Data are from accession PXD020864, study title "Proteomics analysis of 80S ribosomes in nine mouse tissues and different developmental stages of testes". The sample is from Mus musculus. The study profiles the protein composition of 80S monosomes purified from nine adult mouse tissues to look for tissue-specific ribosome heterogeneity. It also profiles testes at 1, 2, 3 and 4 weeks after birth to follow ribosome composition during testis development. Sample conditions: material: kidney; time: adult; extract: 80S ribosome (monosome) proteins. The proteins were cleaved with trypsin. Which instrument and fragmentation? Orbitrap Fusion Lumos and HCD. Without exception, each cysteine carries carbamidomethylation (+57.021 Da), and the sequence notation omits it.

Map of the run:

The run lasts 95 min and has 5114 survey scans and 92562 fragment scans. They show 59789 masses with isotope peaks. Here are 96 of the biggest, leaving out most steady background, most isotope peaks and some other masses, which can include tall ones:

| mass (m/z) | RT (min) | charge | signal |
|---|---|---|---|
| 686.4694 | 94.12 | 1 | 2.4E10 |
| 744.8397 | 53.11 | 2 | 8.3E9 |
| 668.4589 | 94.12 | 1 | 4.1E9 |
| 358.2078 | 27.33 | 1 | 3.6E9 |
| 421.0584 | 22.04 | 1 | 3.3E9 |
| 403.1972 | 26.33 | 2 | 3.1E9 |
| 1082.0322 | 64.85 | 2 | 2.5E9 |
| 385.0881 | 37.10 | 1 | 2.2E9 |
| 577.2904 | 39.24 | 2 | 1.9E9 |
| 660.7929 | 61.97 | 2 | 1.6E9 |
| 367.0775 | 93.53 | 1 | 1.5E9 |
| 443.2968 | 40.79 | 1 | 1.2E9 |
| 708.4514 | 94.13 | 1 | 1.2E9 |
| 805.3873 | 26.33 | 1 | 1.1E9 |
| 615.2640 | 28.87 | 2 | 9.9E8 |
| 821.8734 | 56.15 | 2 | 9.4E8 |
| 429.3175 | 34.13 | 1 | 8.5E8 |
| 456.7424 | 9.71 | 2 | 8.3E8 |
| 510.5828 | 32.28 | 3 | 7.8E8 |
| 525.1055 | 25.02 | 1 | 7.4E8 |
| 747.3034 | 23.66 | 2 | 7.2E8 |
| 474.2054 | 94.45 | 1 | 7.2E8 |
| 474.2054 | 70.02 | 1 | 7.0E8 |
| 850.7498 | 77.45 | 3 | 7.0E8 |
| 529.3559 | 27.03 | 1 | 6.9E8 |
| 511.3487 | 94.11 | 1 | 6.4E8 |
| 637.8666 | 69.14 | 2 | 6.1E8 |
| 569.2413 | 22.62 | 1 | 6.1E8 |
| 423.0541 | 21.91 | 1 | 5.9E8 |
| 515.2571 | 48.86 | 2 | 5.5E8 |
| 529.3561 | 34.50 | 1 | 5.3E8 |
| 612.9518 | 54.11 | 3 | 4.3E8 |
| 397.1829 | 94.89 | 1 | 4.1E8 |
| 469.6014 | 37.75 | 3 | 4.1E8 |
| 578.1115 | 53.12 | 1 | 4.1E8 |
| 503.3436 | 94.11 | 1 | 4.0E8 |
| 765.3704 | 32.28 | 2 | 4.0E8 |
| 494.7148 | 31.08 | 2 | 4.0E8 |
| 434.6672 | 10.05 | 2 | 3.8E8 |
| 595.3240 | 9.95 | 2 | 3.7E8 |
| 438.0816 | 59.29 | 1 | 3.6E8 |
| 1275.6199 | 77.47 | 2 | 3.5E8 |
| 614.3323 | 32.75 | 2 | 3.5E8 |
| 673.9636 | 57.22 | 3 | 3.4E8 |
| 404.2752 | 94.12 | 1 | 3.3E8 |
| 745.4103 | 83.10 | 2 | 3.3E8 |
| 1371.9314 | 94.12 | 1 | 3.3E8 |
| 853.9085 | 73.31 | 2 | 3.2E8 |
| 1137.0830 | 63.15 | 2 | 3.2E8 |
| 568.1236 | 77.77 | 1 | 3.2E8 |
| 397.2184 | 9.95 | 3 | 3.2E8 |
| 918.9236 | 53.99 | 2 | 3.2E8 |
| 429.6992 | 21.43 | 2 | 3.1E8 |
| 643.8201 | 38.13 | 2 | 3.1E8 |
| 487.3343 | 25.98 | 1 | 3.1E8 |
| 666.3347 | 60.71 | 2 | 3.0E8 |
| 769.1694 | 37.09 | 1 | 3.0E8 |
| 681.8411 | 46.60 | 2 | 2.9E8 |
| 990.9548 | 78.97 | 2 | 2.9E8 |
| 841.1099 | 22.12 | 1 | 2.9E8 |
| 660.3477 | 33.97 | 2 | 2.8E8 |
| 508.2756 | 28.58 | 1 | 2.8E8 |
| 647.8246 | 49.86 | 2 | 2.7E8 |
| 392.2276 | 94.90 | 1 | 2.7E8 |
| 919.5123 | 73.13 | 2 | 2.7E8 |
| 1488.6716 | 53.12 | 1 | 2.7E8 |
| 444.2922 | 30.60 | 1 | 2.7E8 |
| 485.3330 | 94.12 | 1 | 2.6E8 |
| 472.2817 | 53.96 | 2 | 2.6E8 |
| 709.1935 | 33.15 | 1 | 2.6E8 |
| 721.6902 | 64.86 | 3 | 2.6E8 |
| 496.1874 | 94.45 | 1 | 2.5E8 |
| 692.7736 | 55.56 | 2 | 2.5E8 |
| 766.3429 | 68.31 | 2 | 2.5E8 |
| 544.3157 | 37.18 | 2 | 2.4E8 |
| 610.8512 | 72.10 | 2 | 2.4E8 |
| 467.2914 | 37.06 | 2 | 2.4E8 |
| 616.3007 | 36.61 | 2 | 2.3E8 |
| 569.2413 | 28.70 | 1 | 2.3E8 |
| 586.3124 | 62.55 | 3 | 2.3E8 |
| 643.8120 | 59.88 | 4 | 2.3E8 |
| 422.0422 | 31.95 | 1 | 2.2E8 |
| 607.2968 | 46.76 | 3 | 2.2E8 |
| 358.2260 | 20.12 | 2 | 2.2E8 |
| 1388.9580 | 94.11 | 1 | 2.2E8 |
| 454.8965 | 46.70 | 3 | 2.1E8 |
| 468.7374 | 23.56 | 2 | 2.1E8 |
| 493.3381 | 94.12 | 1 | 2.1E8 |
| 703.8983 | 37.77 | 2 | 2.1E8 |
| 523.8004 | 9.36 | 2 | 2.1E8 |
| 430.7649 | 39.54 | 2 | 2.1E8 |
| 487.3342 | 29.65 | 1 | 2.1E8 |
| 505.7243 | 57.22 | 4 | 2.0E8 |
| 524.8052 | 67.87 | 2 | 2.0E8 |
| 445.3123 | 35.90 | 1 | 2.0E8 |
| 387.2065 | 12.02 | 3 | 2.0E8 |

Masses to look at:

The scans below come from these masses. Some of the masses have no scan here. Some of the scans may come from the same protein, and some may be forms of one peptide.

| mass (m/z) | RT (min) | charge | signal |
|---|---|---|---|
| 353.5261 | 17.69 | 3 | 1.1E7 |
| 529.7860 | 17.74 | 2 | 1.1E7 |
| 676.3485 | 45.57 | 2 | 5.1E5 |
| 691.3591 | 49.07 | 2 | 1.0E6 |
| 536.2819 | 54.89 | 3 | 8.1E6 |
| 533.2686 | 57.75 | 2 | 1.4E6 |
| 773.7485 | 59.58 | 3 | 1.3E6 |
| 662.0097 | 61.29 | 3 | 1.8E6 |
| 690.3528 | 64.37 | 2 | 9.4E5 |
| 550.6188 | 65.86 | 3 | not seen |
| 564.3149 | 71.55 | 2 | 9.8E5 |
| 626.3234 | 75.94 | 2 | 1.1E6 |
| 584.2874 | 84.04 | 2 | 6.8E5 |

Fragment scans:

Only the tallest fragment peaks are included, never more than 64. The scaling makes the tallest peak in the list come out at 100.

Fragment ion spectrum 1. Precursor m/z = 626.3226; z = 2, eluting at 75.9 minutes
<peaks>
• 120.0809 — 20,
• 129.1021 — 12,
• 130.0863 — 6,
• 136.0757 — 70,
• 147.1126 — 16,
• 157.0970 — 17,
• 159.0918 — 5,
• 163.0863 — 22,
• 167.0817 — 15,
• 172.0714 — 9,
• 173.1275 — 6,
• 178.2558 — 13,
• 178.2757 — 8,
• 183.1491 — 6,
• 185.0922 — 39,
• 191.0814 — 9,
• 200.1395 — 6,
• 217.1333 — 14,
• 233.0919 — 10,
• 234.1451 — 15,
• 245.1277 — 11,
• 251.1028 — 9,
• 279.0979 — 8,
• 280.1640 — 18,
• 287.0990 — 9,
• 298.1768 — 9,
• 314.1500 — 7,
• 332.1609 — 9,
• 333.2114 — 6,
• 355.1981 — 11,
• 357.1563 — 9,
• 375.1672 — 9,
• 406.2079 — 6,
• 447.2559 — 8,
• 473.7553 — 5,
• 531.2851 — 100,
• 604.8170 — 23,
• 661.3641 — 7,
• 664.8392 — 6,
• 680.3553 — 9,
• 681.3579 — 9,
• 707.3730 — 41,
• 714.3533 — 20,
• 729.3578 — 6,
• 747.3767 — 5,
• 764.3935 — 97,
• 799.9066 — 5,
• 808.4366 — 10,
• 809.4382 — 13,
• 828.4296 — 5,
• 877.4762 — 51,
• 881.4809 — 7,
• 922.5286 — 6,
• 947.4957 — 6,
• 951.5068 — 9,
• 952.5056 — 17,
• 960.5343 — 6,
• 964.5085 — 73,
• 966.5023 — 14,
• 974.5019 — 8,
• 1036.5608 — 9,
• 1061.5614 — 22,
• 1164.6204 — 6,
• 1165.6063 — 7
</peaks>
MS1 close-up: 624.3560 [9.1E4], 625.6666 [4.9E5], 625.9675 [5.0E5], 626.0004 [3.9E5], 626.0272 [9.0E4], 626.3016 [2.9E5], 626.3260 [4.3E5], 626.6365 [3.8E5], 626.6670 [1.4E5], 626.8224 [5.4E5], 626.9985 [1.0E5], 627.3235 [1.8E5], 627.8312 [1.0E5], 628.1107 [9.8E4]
Peak labels: 147.1126 [y1 +K], 234.1451 [y2 +S], 333.2114 [y3 +V], 447.2559 [y4 +N], 707.3730 [y6 +PY], 764.3935 [y7 +G], 877.4762 [y8 +L], 964.5085 [y9 +S], 1061.5614 [y10 +P], 531.2851 [y10^2], 191.0814 [b1 +[Carbamyl]-F], 375.1672 [b3 +PS], 129.1021 [y1-H2O], 130.0863 [y1-NH3], 473.7553 [y9-H2O^2], 357.1563 [b3-H2O], 163.0863 [a1], 157.0970 [int(PS-CO)], 167.0817 [int(PS-H2O)], 185.0922 [int(PS)], 280.1640 [int(PSL-H2O)], 298.1768 [int(PSL)], 355.1981 [int(PSLG)], 120.0809 [immonium F], 136.0757 [immonium Y]
Ranked matches:
1) [Carbamyl]-FPSLGPYNVSK 0.90

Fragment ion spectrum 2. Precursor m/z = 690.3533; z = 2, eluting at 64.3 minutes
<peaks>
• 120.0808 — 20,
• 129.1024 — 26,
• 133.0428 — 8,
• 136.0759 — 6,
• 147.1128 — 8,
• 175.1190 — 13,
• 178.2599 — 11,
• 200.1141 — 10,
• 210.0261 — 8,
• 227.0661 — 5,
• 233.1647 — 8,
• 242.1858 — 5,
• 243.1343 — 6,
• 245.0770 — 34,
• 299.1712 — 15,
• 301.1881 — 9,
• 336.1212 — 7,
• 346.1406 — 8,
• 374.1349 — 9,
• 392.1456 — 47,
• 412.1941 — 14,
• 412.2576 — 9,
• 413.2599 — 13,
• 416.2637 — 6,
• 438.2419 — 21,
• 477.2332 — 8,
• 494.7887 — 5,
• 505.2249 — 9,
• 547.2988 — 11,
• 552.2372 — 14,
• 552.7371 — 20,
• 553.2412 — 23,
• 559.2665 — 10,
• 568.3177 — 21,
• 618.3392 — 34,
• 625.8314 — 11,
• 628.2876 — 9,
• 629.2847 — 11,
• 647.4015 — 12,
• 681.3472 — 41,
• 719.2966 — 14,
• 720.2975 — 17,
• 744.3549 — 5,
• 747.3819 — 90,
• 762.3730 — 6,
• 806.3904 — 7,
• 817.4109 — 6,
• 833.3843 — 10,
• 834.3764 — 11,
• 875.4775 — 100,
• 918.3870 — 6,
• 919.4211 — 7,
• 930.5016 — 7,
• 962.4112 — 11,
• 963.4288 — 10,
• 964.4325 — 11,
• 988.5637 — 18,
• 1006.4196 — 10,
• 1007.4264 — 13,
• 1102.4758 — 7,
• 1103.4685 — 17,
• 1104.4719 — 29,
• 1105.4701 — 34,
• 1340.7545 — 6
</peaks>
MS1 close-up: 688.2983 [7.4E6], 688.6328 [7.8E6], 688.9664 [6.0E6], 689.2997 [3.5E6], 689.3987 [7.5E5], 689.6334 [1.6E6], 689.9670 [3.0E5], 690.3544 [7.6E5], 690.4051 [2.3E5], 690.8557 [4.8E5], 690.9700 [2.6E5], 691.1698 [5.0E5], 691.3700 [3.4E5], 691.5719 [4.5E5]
Peak labels: 175.1190 [y1 +R], 416.2637 [y3 +QI], 547.2988 [y4 +M], 618.3392 [y5 +A], 747.3819 [y6 +E], 875.4775 [y7 +K], 438.2419 [y7^2], 988.5637 [y8 +I], 494.7887 [y8^2], 568.3177 [y9^2 +F], 625.8314 [y10^2 +D], 245.0770 [b2 +ED], 392.1456 [b3 +F], 505.2249 [b4 +I], 762.3730 [b6 +KE], 227.0661 [b2-H2O], 374.1349 [b3-H2O], 744.3549 [b6-H2O], 477.2332 [a4], 681.3472 [p-H2O^2], 242.1858 [int(IK)], 120.0808 [immonium F]
Ranked matches:
1) EDFIKEAMQIR 0.99

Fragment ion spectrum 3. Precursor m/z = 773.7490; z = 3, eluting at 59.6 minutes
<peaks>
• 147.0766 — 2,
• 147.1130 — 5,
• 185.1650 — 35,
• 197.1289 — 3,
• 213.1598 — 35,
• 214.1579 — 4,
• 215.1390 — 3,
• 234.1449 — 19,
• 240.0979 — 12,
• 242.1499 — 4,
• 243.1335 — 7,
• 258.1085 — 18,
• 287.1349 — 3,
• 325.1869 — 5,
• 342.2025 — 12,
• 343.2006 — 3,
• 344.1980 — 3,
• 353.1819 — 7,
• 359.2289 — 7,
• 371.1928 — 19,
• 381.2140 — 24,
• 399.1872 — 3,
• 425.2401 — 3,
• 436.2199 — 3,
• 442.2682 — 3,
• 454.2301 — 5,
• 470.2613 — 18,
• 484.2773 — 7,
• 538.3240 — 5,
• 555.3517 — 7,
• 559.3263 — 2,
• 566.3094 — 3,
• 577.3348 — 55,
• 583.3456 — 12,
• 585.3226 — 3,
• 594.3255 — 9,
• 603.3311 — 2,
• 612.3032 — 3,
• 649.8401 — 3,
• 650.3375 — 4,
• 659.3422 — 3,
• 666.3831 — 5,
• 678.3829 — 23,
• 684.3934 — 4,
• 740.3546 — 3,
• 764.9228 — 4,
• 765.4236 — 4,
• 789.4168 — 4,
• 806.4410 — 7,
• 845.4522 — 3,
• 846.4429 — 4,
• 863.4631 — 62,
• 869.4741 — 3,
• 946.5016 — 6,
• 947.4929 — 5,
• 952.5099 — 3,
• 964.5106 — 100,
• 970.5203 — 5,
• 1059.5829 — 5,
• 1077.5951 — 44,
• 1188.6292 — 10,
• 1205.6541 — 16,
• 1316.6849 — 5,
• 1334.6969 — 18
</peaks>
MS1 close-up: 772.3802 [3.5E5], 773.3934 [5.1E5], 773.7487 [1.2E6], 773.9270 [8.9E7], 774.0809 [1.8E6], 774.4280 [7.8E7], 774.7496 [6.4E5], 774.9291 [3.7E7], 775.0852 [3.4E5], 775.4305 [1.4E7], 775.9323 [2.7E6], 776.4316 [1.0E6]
Peak labels: none made
Ranked matches: not identified

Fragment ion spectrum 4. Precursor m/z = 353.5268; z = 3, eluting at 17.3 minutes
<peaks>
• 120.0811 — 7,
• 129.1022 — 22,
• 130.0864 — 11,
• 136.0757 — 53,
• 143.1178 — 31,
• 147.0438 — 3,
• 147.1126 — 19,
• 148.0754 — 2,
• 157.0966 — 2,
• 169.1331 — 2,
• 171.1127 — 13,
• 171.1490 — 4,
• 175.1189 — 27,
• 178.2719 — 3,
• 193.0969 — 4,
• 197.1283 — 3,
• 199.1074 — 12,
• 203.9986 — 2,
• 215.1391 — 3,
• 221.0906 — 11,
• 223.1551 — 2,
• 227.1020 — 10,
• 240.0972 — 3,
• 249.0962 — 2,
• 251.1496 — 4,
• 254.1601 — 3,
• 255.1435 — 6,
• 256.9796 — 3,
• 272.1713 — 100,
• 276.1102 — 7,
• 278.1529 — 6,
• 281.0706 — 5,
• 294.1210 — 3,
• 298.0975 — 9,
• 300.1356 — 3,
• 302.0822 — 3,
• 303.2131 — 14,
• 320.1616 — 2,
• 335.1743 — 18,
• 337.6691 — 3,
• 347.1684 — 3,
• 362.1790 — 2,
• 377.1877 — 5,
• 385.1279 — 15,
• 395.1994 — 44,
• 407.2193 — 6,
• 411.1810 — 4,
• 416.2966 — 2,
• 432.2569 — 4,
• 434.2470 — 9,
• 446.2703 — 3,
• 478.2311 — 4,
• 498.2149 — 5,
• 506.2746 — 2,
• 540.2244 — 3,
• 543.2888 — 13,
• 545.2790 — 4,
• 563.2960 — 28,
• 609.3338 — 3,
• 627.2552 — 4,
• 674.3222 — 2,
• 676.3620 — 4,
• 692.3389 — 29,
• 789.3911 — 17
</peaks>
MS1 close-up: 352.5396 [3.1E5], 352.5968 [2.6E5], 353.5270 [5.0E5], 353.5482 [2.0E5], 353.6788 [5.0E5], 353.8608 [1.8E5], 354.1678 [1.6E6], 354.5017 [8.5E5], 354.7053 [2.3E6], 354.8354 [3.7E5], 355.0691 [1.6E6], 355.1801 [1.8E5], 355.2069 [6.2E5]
Peak labels: 175.1189 [y1 +R], 303.2131 [y2 +K], 432.2569 [y3 +E], 563.2960 [y4 +M], 692.3389 [y5 +E], 789.3911 [y6 +P], 395.1994 [y6^2], 171.1127 [b2 +AV], 674.3222 [y5-H2O], 337.6691 [y5-H2O^2], 143.1178 [a2]
Ranked matches:
1) AVVPEMEKR 0.99
Probable co-eluting peptide: SCHLEVGMK, 3+, precursor 354.17. Ions: 147.1126 [y1], 278.1529 [y2], 335.1743 [y3], 385.1279 [b3], 498.2149 [b4], 627.2552 [b5]

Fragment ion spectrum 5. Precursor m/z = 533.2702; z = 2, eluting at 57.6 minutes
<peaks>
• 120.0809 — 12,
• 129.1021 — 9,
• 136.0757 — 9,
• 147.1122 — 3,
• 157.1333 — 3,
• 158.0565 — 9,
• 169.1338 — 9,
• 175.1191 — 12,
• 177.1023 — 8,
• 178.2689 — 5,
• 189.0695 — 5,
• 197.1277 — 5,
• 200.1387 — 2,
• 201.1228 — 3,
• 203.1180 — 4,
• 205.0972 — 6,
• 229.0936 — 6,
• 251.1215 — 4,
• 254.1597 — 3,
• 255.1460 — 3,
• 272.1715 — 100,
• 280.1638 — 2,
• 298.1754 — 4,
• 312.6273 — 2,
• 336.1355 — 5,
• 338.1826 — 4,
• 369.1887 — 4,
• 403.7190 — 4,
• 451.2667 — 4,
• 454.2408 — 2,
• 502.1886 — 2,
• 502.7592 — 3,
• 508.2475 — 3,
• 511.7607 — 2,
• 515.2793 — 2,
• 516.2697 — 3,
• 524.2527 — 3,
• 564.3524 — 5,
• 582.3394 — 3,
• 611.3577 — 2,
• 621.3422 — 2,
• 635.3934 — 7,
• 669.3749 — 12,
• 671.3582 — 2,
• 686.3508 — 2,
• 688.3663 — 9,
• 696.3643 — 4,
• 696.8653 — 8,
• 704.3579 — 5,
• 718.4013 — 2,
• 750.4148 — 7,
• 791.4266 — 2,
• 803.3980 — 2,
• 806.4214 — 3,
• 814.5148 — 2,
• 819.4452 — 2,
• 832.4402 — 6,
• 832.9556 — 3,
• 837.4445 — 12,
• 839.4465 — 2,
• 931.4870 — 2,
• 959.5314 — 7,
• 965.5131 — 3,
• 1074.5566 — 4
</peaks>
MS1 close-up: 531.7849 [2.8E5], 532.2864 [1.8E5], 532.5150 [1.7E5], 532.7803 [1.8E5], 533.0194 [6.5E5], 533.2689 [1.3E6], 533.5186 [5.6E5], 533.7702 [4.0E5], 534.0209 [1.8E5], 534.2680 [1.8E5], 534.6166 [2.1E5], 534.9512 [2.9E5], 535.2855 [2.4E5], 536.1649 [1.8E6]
Peak labels: 175.1191 [y1 +R], 338.1826 [y2 +Y], 451.2667 [y3 +L], 564.3524 [y4 +L], 635.3934 [y5 +A], 750.4148 [y6 +D], 837.4445 [y7 +S], 965.5131 [y9 +GA], 158.0565 [b2 +[Carbamyl]-GG], 229.0936 [b3 +A], 502.1886 [b6 +SDA], 819.4452 [y7-H2O], 136.0757 [immonium Y]
Ranked matches:
1) [Carbamyl]-GGASDALLYR 0.85

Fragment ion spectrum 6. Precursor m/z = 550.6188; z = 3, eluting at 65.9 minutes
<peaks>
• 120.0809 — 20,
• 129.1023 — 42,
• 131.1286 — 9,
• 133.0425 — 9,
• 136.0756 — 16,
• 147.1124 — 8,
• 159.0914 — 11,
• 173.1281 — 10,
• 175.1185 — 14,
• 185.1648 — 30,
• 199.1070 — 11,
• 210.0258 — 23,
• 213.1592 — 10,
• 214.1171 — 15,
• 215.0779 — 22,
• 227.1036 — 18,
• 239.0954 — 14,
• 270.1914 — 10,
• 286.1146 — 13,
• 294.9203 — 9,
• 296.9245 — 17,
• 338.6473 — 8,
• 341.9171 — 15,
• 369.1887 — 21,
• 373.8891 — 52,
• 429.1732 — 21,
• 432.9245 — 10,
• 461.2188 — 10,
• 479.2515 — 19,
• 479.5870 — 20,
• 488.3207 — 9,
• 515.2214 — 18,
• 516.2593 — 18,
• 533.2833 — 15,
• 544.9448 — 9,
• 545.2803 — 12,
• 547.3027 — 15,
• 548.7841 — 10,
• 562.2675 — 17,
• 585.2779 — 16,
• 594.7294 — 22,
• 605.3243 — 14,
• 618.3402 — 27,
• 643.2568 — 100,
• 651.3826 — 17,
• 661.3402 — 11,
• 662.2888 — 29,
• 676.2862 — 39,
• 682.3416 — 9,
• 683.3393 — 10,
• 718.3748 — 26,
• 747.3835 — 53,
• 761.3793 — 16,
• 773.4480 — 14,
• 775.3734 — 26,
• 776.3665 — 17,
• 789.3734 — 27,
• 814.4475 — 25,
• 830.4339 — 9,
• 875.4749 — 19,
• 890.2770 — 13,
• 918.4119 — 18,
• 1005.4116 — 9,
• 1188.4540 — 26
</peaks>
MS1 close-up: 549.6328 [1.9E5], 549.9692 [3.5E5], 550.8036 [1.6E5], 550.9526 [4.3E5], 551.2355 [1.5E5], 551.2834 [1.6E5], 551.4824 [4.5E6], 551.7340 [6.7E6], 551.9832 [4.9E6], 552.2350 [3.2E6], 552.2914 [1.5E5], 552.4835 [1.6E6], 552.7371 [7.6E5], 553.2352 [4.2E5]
Relative to scan 2, this peptide measures about 270.14 Da heavier. Recurring here: that scan's y1, y4, y5, y6 and y7. Moved by the same mass: that scan's b2 to 515.2214 (b4 here), b3 to 662.2888 (b5 here), b4 to 775.3734 (b6 here).
Peak labels: 175.1185 [y1 +R], 547.3027 [y4 +MQI], 618.3402 [y5 +A], 747.3835 [y6 +E], 875.4749 [y7 +K], 515.2214 [b4], 662.2888 [b5 +F], 775.3734 [b6 +I], 270.1914 [y2-H2O], 544.9448 [p-NH3^3], 120.0809 [immonium F], 545.2803 [p-NH3^3 13C]
Ranked matches:
1) [Carbamyl]-AREDFIKEAMQIR 0.60

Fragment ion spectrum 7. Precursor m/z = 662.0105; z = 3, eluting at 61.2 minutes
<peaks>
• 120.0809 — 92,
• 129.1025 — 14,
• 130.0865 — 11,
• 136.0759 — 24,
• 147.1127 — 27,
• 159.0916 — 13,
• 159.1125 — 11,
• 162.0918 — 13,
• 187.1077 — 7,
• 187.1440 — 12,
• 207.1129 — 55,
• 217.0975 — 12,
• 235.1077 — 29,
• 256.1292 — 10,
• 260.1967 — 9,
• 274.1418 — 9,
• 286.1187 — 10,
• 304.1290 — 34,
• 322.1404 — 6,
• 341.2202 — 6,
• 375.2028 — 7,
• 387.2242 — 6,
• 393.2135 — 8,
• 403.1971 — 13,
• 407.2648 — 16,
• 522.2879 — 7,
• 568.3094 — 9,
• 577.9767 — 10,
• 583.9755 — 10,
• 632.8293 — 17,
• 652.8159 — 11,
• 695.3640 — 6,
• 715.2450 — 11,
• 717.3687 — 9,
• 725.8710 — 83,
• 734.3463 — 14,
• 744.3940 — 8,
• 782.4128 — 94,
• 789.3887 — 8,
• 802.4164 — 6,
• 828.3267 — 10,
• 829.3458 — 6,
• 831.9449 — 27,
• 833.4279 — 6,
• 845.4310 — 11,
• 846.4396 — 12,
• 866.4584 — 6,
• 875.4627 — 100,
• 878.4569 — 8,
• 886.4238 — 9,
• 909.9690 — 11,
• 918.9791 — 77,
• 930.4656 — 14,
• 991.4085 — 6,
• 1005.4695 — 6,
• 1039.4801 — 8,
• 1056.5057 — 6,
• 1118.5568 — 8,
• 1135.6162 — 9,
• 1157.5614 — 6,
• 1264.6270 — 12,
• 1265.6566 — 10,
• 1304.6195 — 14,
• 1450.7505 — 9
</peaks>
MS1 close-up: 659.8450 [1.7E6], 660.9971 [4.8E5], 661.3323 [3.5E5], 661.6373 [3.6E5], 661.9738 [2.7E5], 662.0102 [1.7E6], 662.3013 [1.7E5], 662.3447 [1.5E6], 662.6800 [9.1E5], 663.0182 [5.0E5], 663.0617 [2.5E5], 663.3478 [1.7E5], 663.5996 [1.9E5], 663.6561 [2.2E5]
Peak labels: 147.1127 [y1 +K], 260.1967 [y2 +I], 407.2648 [y3 +F], 522.2879 [y4 +D], 1135.6162 [y9], 568.3094 [y9^2], 632.8293 [y10^2 +E], 725.8710 [y11^2 +W], 782.4128 [y12^2 +L], 831.9449 [y13^2 +V], 875.4627 [y14^2 +S], 583.9755 [y14^3], 918.9791 [y15^2 +S], 235.1077 [b2 +FS], 322.1404 [b3 +S], 789.3887 [b13^2], 129.1025 [y1-H2O], 130.0865 [y1-NH3], 866.4584 [y14-H2O^2], 909.9690 [y15-H2O^2], 217.0975 [b2-H2O], 304.1290 [b3-H2O], 403.1971 [b4-H2O], 207.1129 [a2], 159.1125 [int(SV-CO)], 187.1077 [int(SV)], 256.1292 [int(SSV-H2O)], 274.1418 [int(SSV)], 387.2242 [int(SSVL)], 120.0809 [immonium F], 159.0916 [immonium W]
Ranked matches:
1) FSSVLWEEKAREDFIK 0.99

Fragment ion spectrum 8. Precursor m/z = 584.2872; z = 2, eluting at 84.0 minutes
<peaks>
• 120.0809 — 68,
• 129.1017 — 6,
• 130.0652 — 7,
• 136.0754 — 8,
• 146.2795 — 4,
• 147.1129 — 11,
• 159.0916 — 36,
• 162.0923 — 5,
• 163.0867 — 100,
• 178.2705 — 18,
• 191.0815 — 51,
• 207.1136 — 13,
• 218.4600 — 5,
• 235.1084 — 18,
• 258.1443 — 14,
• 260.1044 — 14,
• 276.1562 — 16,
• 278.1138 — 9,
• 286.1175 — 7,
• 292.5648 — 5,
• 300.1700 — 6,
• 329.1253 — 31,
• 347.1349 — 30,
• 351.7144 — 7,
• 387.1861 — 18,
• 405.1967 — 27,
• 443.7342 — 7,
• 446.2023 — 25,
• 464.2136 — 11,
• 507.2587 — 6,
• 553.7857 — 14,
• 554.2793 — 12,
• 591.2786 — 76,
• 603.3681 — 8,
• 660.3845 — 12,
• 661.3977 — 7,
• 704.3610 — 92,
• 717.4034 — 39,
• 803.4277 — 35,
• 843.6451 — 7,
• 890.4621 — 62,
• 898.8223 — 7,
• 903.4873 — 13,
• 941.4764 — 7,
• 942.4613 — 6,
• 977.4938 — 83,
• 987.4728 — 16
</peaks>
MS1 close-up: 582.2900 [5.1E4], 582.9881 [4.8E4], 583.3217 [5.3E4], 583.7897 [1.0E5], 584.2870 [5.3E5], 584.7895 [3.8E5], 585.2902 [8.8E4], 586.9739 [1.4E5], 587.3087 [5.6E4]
Peak labels: 147.1129 [y1 +K], 276.1562 [y2 +E], 405.1967 [y3 +E], 591.2786 [y4 +W], 704.3610 [y5 +L], 803.4277 [y6 +V], 890.4621 [y7 +S], 977.4938 [y8 +S], 191.0815 [b1 +[Carbamyl]-F], 278.1138 [b2 +S], 464.2136 [b4 +SV], 129.1017 [y1-H2O], 258.1443 [y2-H2O], 387.1861 [y3-H2O], 260.1044 [b2-H2O], 347.1349 [b3-H2O], 446.2023 [b4-H2O], 163.0867 [a1], 300.1700 [int(LW)], 120.0809 [immonium F], 159.0916 [immonium W]
Ranked matches:
1) [Carbamyl]-FSSVLWEEK 0.90

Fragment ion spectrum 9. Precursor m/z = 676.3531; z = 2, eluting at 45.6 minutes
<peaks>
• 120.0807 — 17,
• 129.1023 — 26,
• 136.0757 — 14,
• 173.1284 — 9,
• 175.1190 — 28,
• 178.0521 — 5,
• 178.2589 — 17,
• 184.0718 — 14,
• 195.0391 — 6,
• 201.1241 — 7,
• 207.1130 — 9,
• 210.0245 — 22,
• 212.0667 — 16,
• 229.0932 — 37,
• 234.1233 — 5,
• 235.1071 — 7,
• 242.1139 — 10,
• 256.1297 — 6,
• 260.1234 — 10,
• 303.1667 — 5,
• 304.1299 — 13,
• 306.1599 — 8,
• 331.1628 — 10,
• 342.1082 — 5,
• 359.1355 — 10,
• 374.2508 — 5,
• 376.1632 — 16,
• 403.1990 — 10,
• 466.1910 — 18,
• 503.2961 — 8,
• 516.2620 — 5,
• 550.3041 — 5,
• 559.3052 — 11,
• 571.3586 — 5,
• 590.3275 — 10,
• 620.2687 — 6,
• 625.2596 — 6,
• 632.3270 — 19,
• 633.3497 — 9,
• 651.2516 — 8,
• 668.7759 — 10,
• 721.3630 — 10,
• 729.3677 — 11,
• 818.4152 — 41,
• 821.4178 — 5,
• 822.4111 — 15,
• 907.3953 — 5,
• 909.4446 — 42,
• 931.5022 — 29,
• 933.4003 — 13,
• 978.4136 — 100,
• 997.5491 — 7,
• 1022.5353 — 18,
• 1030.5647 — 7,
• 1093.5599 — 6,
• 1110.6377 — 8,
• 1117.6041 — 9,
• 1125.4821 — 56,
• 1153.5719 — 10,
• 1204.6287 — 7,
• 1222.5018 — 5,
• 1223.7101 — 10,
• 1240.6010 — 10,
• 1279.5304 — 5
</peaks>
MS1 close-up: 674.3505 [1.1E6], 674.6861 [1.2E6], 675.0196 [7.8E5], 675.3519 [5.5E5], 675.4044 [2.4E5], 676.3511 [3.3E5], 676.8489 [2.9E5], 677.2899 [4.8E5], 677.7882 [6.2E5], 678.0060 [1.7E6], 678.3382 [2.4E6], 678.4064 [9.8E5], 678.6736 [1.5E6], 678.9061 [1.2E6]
Against scan 7, this peptide measures about 632.32 Da lighter. Recurring here: that scan's b2. Moved by the same mass, divided by the ion's charge: that scan's y9 to 503.2961 (y4 here), y14^2 to 559.3052 (y9^2 here).
Peak labels: 175.1190 [y1 +R], 374.2508 [y3 +KA], 503.2961 [y4 +E], 632.3270 [y5 +E], 818.4152 [y6 +W], 931.5022 [y7 +L], 1030.5647 [y8 +V], 1117.6041 [y9 +S], 559.3052 [y9^2], 1204.6287 [y10 +S], 235.1071 [b2 +FS], 550.3041 [y9-H2O^2], 304.1299 [b3-H2O], 403.1990 [b4-H2O], 207.1130 [a2], 120.0807 [immonium F]
Ranked matches:
1) FSSVLWEEKAR 0.99
Probable co-eluting peptide: TSAALSTMGSAISR, 2+, precursor 676.85. Ions: 260.1234 [b3], 331.1628 [b4], 590.3275 [y6], 721.3630 [y7], 822.4111 [y8], 909.4446 [y9], 1022.5353 [y10], 1093.5599 [y11]

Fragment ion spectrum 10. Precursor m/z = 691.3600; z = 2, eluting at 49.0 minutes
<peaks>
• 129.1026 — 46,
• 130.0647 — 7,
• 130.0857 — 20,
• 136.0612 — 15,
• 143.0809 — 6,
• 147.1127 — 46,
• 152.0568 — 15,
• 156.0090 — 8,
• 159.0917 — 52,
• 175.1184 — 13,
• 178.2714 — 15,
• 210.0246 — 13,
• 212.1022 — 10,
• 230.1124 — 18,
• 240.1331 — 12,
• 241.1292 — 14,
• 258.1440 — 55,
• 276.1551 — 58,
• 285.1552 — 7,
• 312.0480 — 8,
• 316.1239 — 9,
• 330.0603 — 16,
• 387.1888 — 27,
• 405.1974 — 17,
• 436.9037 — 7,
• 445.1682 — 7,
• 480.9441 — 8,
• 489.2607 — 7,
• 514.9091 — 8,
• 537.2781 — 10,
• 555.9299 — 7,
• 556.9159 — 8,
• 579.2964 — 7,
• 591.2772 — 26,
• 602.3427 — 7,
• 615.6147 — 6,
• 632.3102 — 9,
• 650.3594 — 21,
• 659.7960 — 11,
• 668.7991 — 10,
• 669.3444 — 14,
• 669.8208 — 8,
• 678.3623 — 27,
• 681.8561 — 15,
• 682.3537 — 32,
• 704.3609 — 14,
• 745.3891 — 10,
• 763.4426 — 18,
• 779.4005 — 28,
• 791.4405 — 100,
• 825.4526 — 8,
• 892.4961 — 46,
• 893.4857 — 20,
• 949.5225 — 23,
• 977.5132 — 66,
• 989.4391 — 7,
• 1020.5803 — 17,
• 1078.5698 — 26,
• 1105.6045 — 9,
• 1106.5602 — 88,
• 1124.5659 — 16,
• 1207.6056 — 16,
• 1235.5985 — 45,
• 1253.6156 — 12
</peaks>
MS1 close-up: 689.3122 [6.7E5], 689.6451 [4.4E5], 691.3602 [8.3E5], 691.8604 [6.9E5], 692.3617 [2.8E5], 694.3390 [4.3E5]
Against scan 8, the neutral mass is about 214.15 Da heavier. The peaks in common include scan 8's y1, y2, y3, y4 and y5. Moved by the same mass: scan 8's b4 to 678.3623 (b6 here).
Peak labels: 147.1127 [y1 +K], 276.1551 [y2 +E], 405.1974 [y3 +E], 591.2772 [y4 +W], 704.3609 [y5 +L], 1124.5659 [y9], 678.3623 [b6], 791.4405 [b7 +L], 977.5132 [b8 +W], 489.2607 [b8^2], 1106.5602 [b9 +E], 1235.5985 [b10 +E], 129.1026 [y1-H2O], 130.0857 [y1-NH3], 258.1440 [y2-H2O], 387.1888 [y3-H2O], 241.1292 [b2-NH3], 650.3594 [a6], 763.4426 [a7], 949.5225 [a8], 1078.5698 [a9], 1207.6056 [a10], 682.3537 [p-H2O^2], 445.1682 [int(WEE)], 159.0917 [immonium W]
Ranked matches:
1) TRFSSVLWEEK 0.99

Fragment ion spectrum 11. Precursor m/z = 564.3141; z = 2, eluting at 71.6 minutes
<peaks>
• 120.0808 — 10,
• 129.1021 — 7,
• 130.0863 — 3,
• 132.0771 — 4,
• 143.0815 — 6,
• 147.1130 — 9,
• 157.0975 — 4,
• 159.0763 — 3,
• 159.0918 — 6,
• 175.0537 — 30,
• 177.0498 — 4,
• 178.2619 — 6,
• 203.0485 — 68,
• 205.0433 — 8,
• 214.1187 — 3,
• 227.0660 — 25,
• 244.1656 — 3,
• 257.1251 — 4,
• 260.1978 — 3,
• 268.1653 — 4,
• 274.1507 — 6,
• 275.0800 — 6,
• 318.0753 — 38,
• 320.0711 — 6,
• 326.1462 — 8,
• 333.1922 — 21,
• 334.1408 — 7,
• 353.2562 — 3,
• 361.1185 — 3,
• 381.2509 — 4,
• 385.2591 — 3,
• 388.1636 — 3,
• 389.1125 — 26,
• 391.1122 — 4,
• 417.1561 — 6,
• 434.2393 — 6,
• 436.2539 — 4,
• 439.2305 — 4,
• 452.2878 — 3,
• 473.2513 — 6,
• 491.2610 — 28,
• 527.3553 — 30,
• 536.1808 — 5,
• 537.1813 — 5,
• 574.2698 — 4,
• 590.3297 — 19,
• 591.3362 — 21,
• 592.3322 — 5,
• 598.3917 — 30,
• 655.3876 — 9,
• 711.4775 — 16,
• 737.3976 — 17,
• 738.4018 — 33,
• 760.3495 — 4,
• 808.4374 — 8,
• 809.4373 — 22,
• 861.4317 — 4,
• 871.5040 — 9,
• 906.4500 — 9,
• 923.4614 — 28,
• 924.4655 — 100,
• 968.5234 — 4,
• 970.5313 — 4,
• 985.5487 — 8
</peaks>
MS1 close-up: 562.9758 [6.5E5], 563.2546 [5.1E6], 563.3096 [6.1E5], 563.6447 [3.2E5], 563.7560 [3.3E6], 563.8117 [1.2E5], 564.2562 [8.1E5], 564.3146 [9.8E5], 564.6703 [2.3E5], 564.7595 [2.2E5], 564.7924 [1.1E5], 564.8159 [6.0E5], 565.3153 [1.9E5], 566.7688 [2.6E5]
Peak labels: 147.1130 [y1 +K], 260.1978 [y2 +I], 527.3553 [y5 +PGL], 598.3917 [y6 +A], 711.4775 [y7 +L], 871.5040 [y8 +C], 436.2539 [y8^2], 985.5487 [y9 +N], 143.0815 [b1 +[Carbamyl]-V], 257.1251 [b2 +N], 417.1561 [b3 +C], 129.1021 [y1-H2O], 130.0863 [y1-NH3], 968.5234 [y9-NH3]
Ranked matches:
1) [Carbamyl]-VNCLAPGLIK 0.90

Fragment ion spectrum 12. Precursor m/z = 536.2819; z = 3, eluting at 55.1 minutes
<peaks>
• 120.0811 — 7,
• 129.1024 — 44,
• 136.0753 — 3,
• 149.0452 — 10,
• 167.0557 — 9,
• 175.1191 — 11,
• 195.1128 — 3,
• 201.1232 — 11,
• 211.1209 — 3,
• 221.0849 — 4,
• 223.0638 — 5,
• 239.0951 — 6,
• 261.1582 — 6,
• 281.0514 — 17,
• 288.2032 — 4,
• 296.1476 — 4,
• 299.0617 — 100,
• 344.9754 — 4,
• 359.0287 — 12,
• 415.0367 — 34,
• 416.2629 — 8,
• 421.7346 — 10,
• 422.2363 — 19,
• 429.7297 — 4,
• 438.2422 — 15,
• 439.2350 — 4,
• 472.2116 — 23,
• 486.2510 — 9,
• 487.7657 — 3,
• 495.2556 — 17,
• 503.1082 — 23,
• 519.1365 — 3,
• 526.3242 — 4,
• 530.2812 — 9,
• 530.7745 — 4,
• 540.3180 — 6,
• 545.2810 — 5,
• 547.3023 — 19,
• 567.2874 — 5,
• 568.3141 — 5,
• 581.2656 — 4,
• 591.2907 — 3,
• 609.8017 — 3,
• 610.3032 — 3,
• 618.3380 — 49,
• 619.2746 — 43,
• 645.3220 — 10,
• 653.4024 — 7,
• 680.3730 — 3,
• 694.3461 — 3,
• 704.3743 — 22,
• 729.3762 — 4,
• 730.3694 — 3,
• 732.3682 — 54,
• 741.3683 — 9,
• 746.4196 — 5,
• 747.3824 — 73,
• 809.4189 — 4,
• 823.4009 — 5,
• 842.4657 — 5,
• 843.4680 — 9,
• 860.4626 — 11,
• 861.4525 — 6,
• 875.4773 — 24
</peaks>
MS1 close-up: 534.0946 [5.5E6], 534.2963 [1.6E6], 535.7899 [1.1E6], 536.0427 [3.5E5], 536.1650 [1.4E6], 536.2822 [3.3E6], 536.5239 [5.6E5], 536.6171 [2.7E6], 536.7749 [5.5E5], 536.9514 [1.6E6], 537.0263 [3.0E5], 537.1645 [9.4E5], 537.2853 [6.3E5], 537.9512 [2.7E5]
Compared with scan 2, the neutral mass is about 227.13 Da heavier. The peaks in common include that scan's y1, y3, y4, y5, y6, y7, y7^2 and y9^2. Moved by the same mass: that scan's b2 to 472.2116 (b4 here), b4 to 732.3682 (b6 here).
Peak labels: 175.1191 [y1 +R], 288.2032 [y2 +I], 416.2629 [y3 +Q], 547.3023 [y4 +M], 618.3380 [y5 +A], 747.3824 [y6 +E], 875.4773 [y7 +K], 438.2422 [y7^2], 568.3141 [y9^2 +FI], 472.2116 [b4], 732.3682 [b6 +FI], 860.4626 [b7 +K], 495.2556 [b8^2 +E], 530.7745 [b9^2 +A], 729.3762 [y6-H2O], 429.7297 [y7-NH3^2], 211.1209 [b2-NH3], 486.2510 [b8-H2O^2], 704.3743 [a6], 530.2812 [p-H2O^3], 261.1582 [int(FI)], 120.0811 [immonium F]
Ranked matches:
1) AREDFIKEAMQIR 0.99

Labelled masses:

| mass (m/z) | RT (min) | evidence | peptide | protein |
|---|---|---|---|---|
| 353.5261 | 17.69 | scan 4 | AVVPEMEKR | Dhrs4 |
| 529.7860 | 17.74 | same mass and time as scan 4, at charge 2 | AVVPEMEKR | Dhrs4 |
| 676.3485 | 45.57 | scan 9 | FSSVLWEEKAR | Dhrs4 |
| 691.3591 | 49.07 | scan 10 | TRFSSVLWEEK | Dhrs4 |
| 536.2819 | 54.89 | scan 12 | AREDFIKEAMQIR | Dhrs4 |
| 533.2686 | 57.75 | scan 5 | [Carbamyl]-GGASDALLYR | Cox7a2 |
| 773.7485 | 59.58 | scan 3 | unlabelled | - |
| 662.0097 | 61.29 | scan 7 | FSSVLWEEKAREDFIK | Dhrs4 |
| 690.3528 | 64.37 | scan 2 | EDFIKEAMQIR | Dhrs4 |
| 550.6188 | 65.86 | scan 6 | [Carbamyl]-AREDFIKEAMQIR (uncertain) | Dhrs4, if the peptide is right |
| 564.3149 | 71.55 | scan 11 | [Carbamyl]-VNCLAPGLIK | Dhrs4 |
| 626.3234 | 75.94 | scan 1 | [Carbamyl]-FPSLGPYNVSK | Dhrs4 |
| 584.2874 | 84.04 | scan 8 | [Carbamyl]-FSSVLWEEK | Dhrs4 |

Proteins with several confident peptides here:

- Scans 1, 2, 4, 7, 8, 9, 10, 11 and 12: 9 peptides of Dehydrogenase/reductase SDR family member 4 (Dhrs4, Q99LB2). These scans cover residues 152-160, 177-187 and 208-241 of its 279 residues. Scan 6 may belong here too.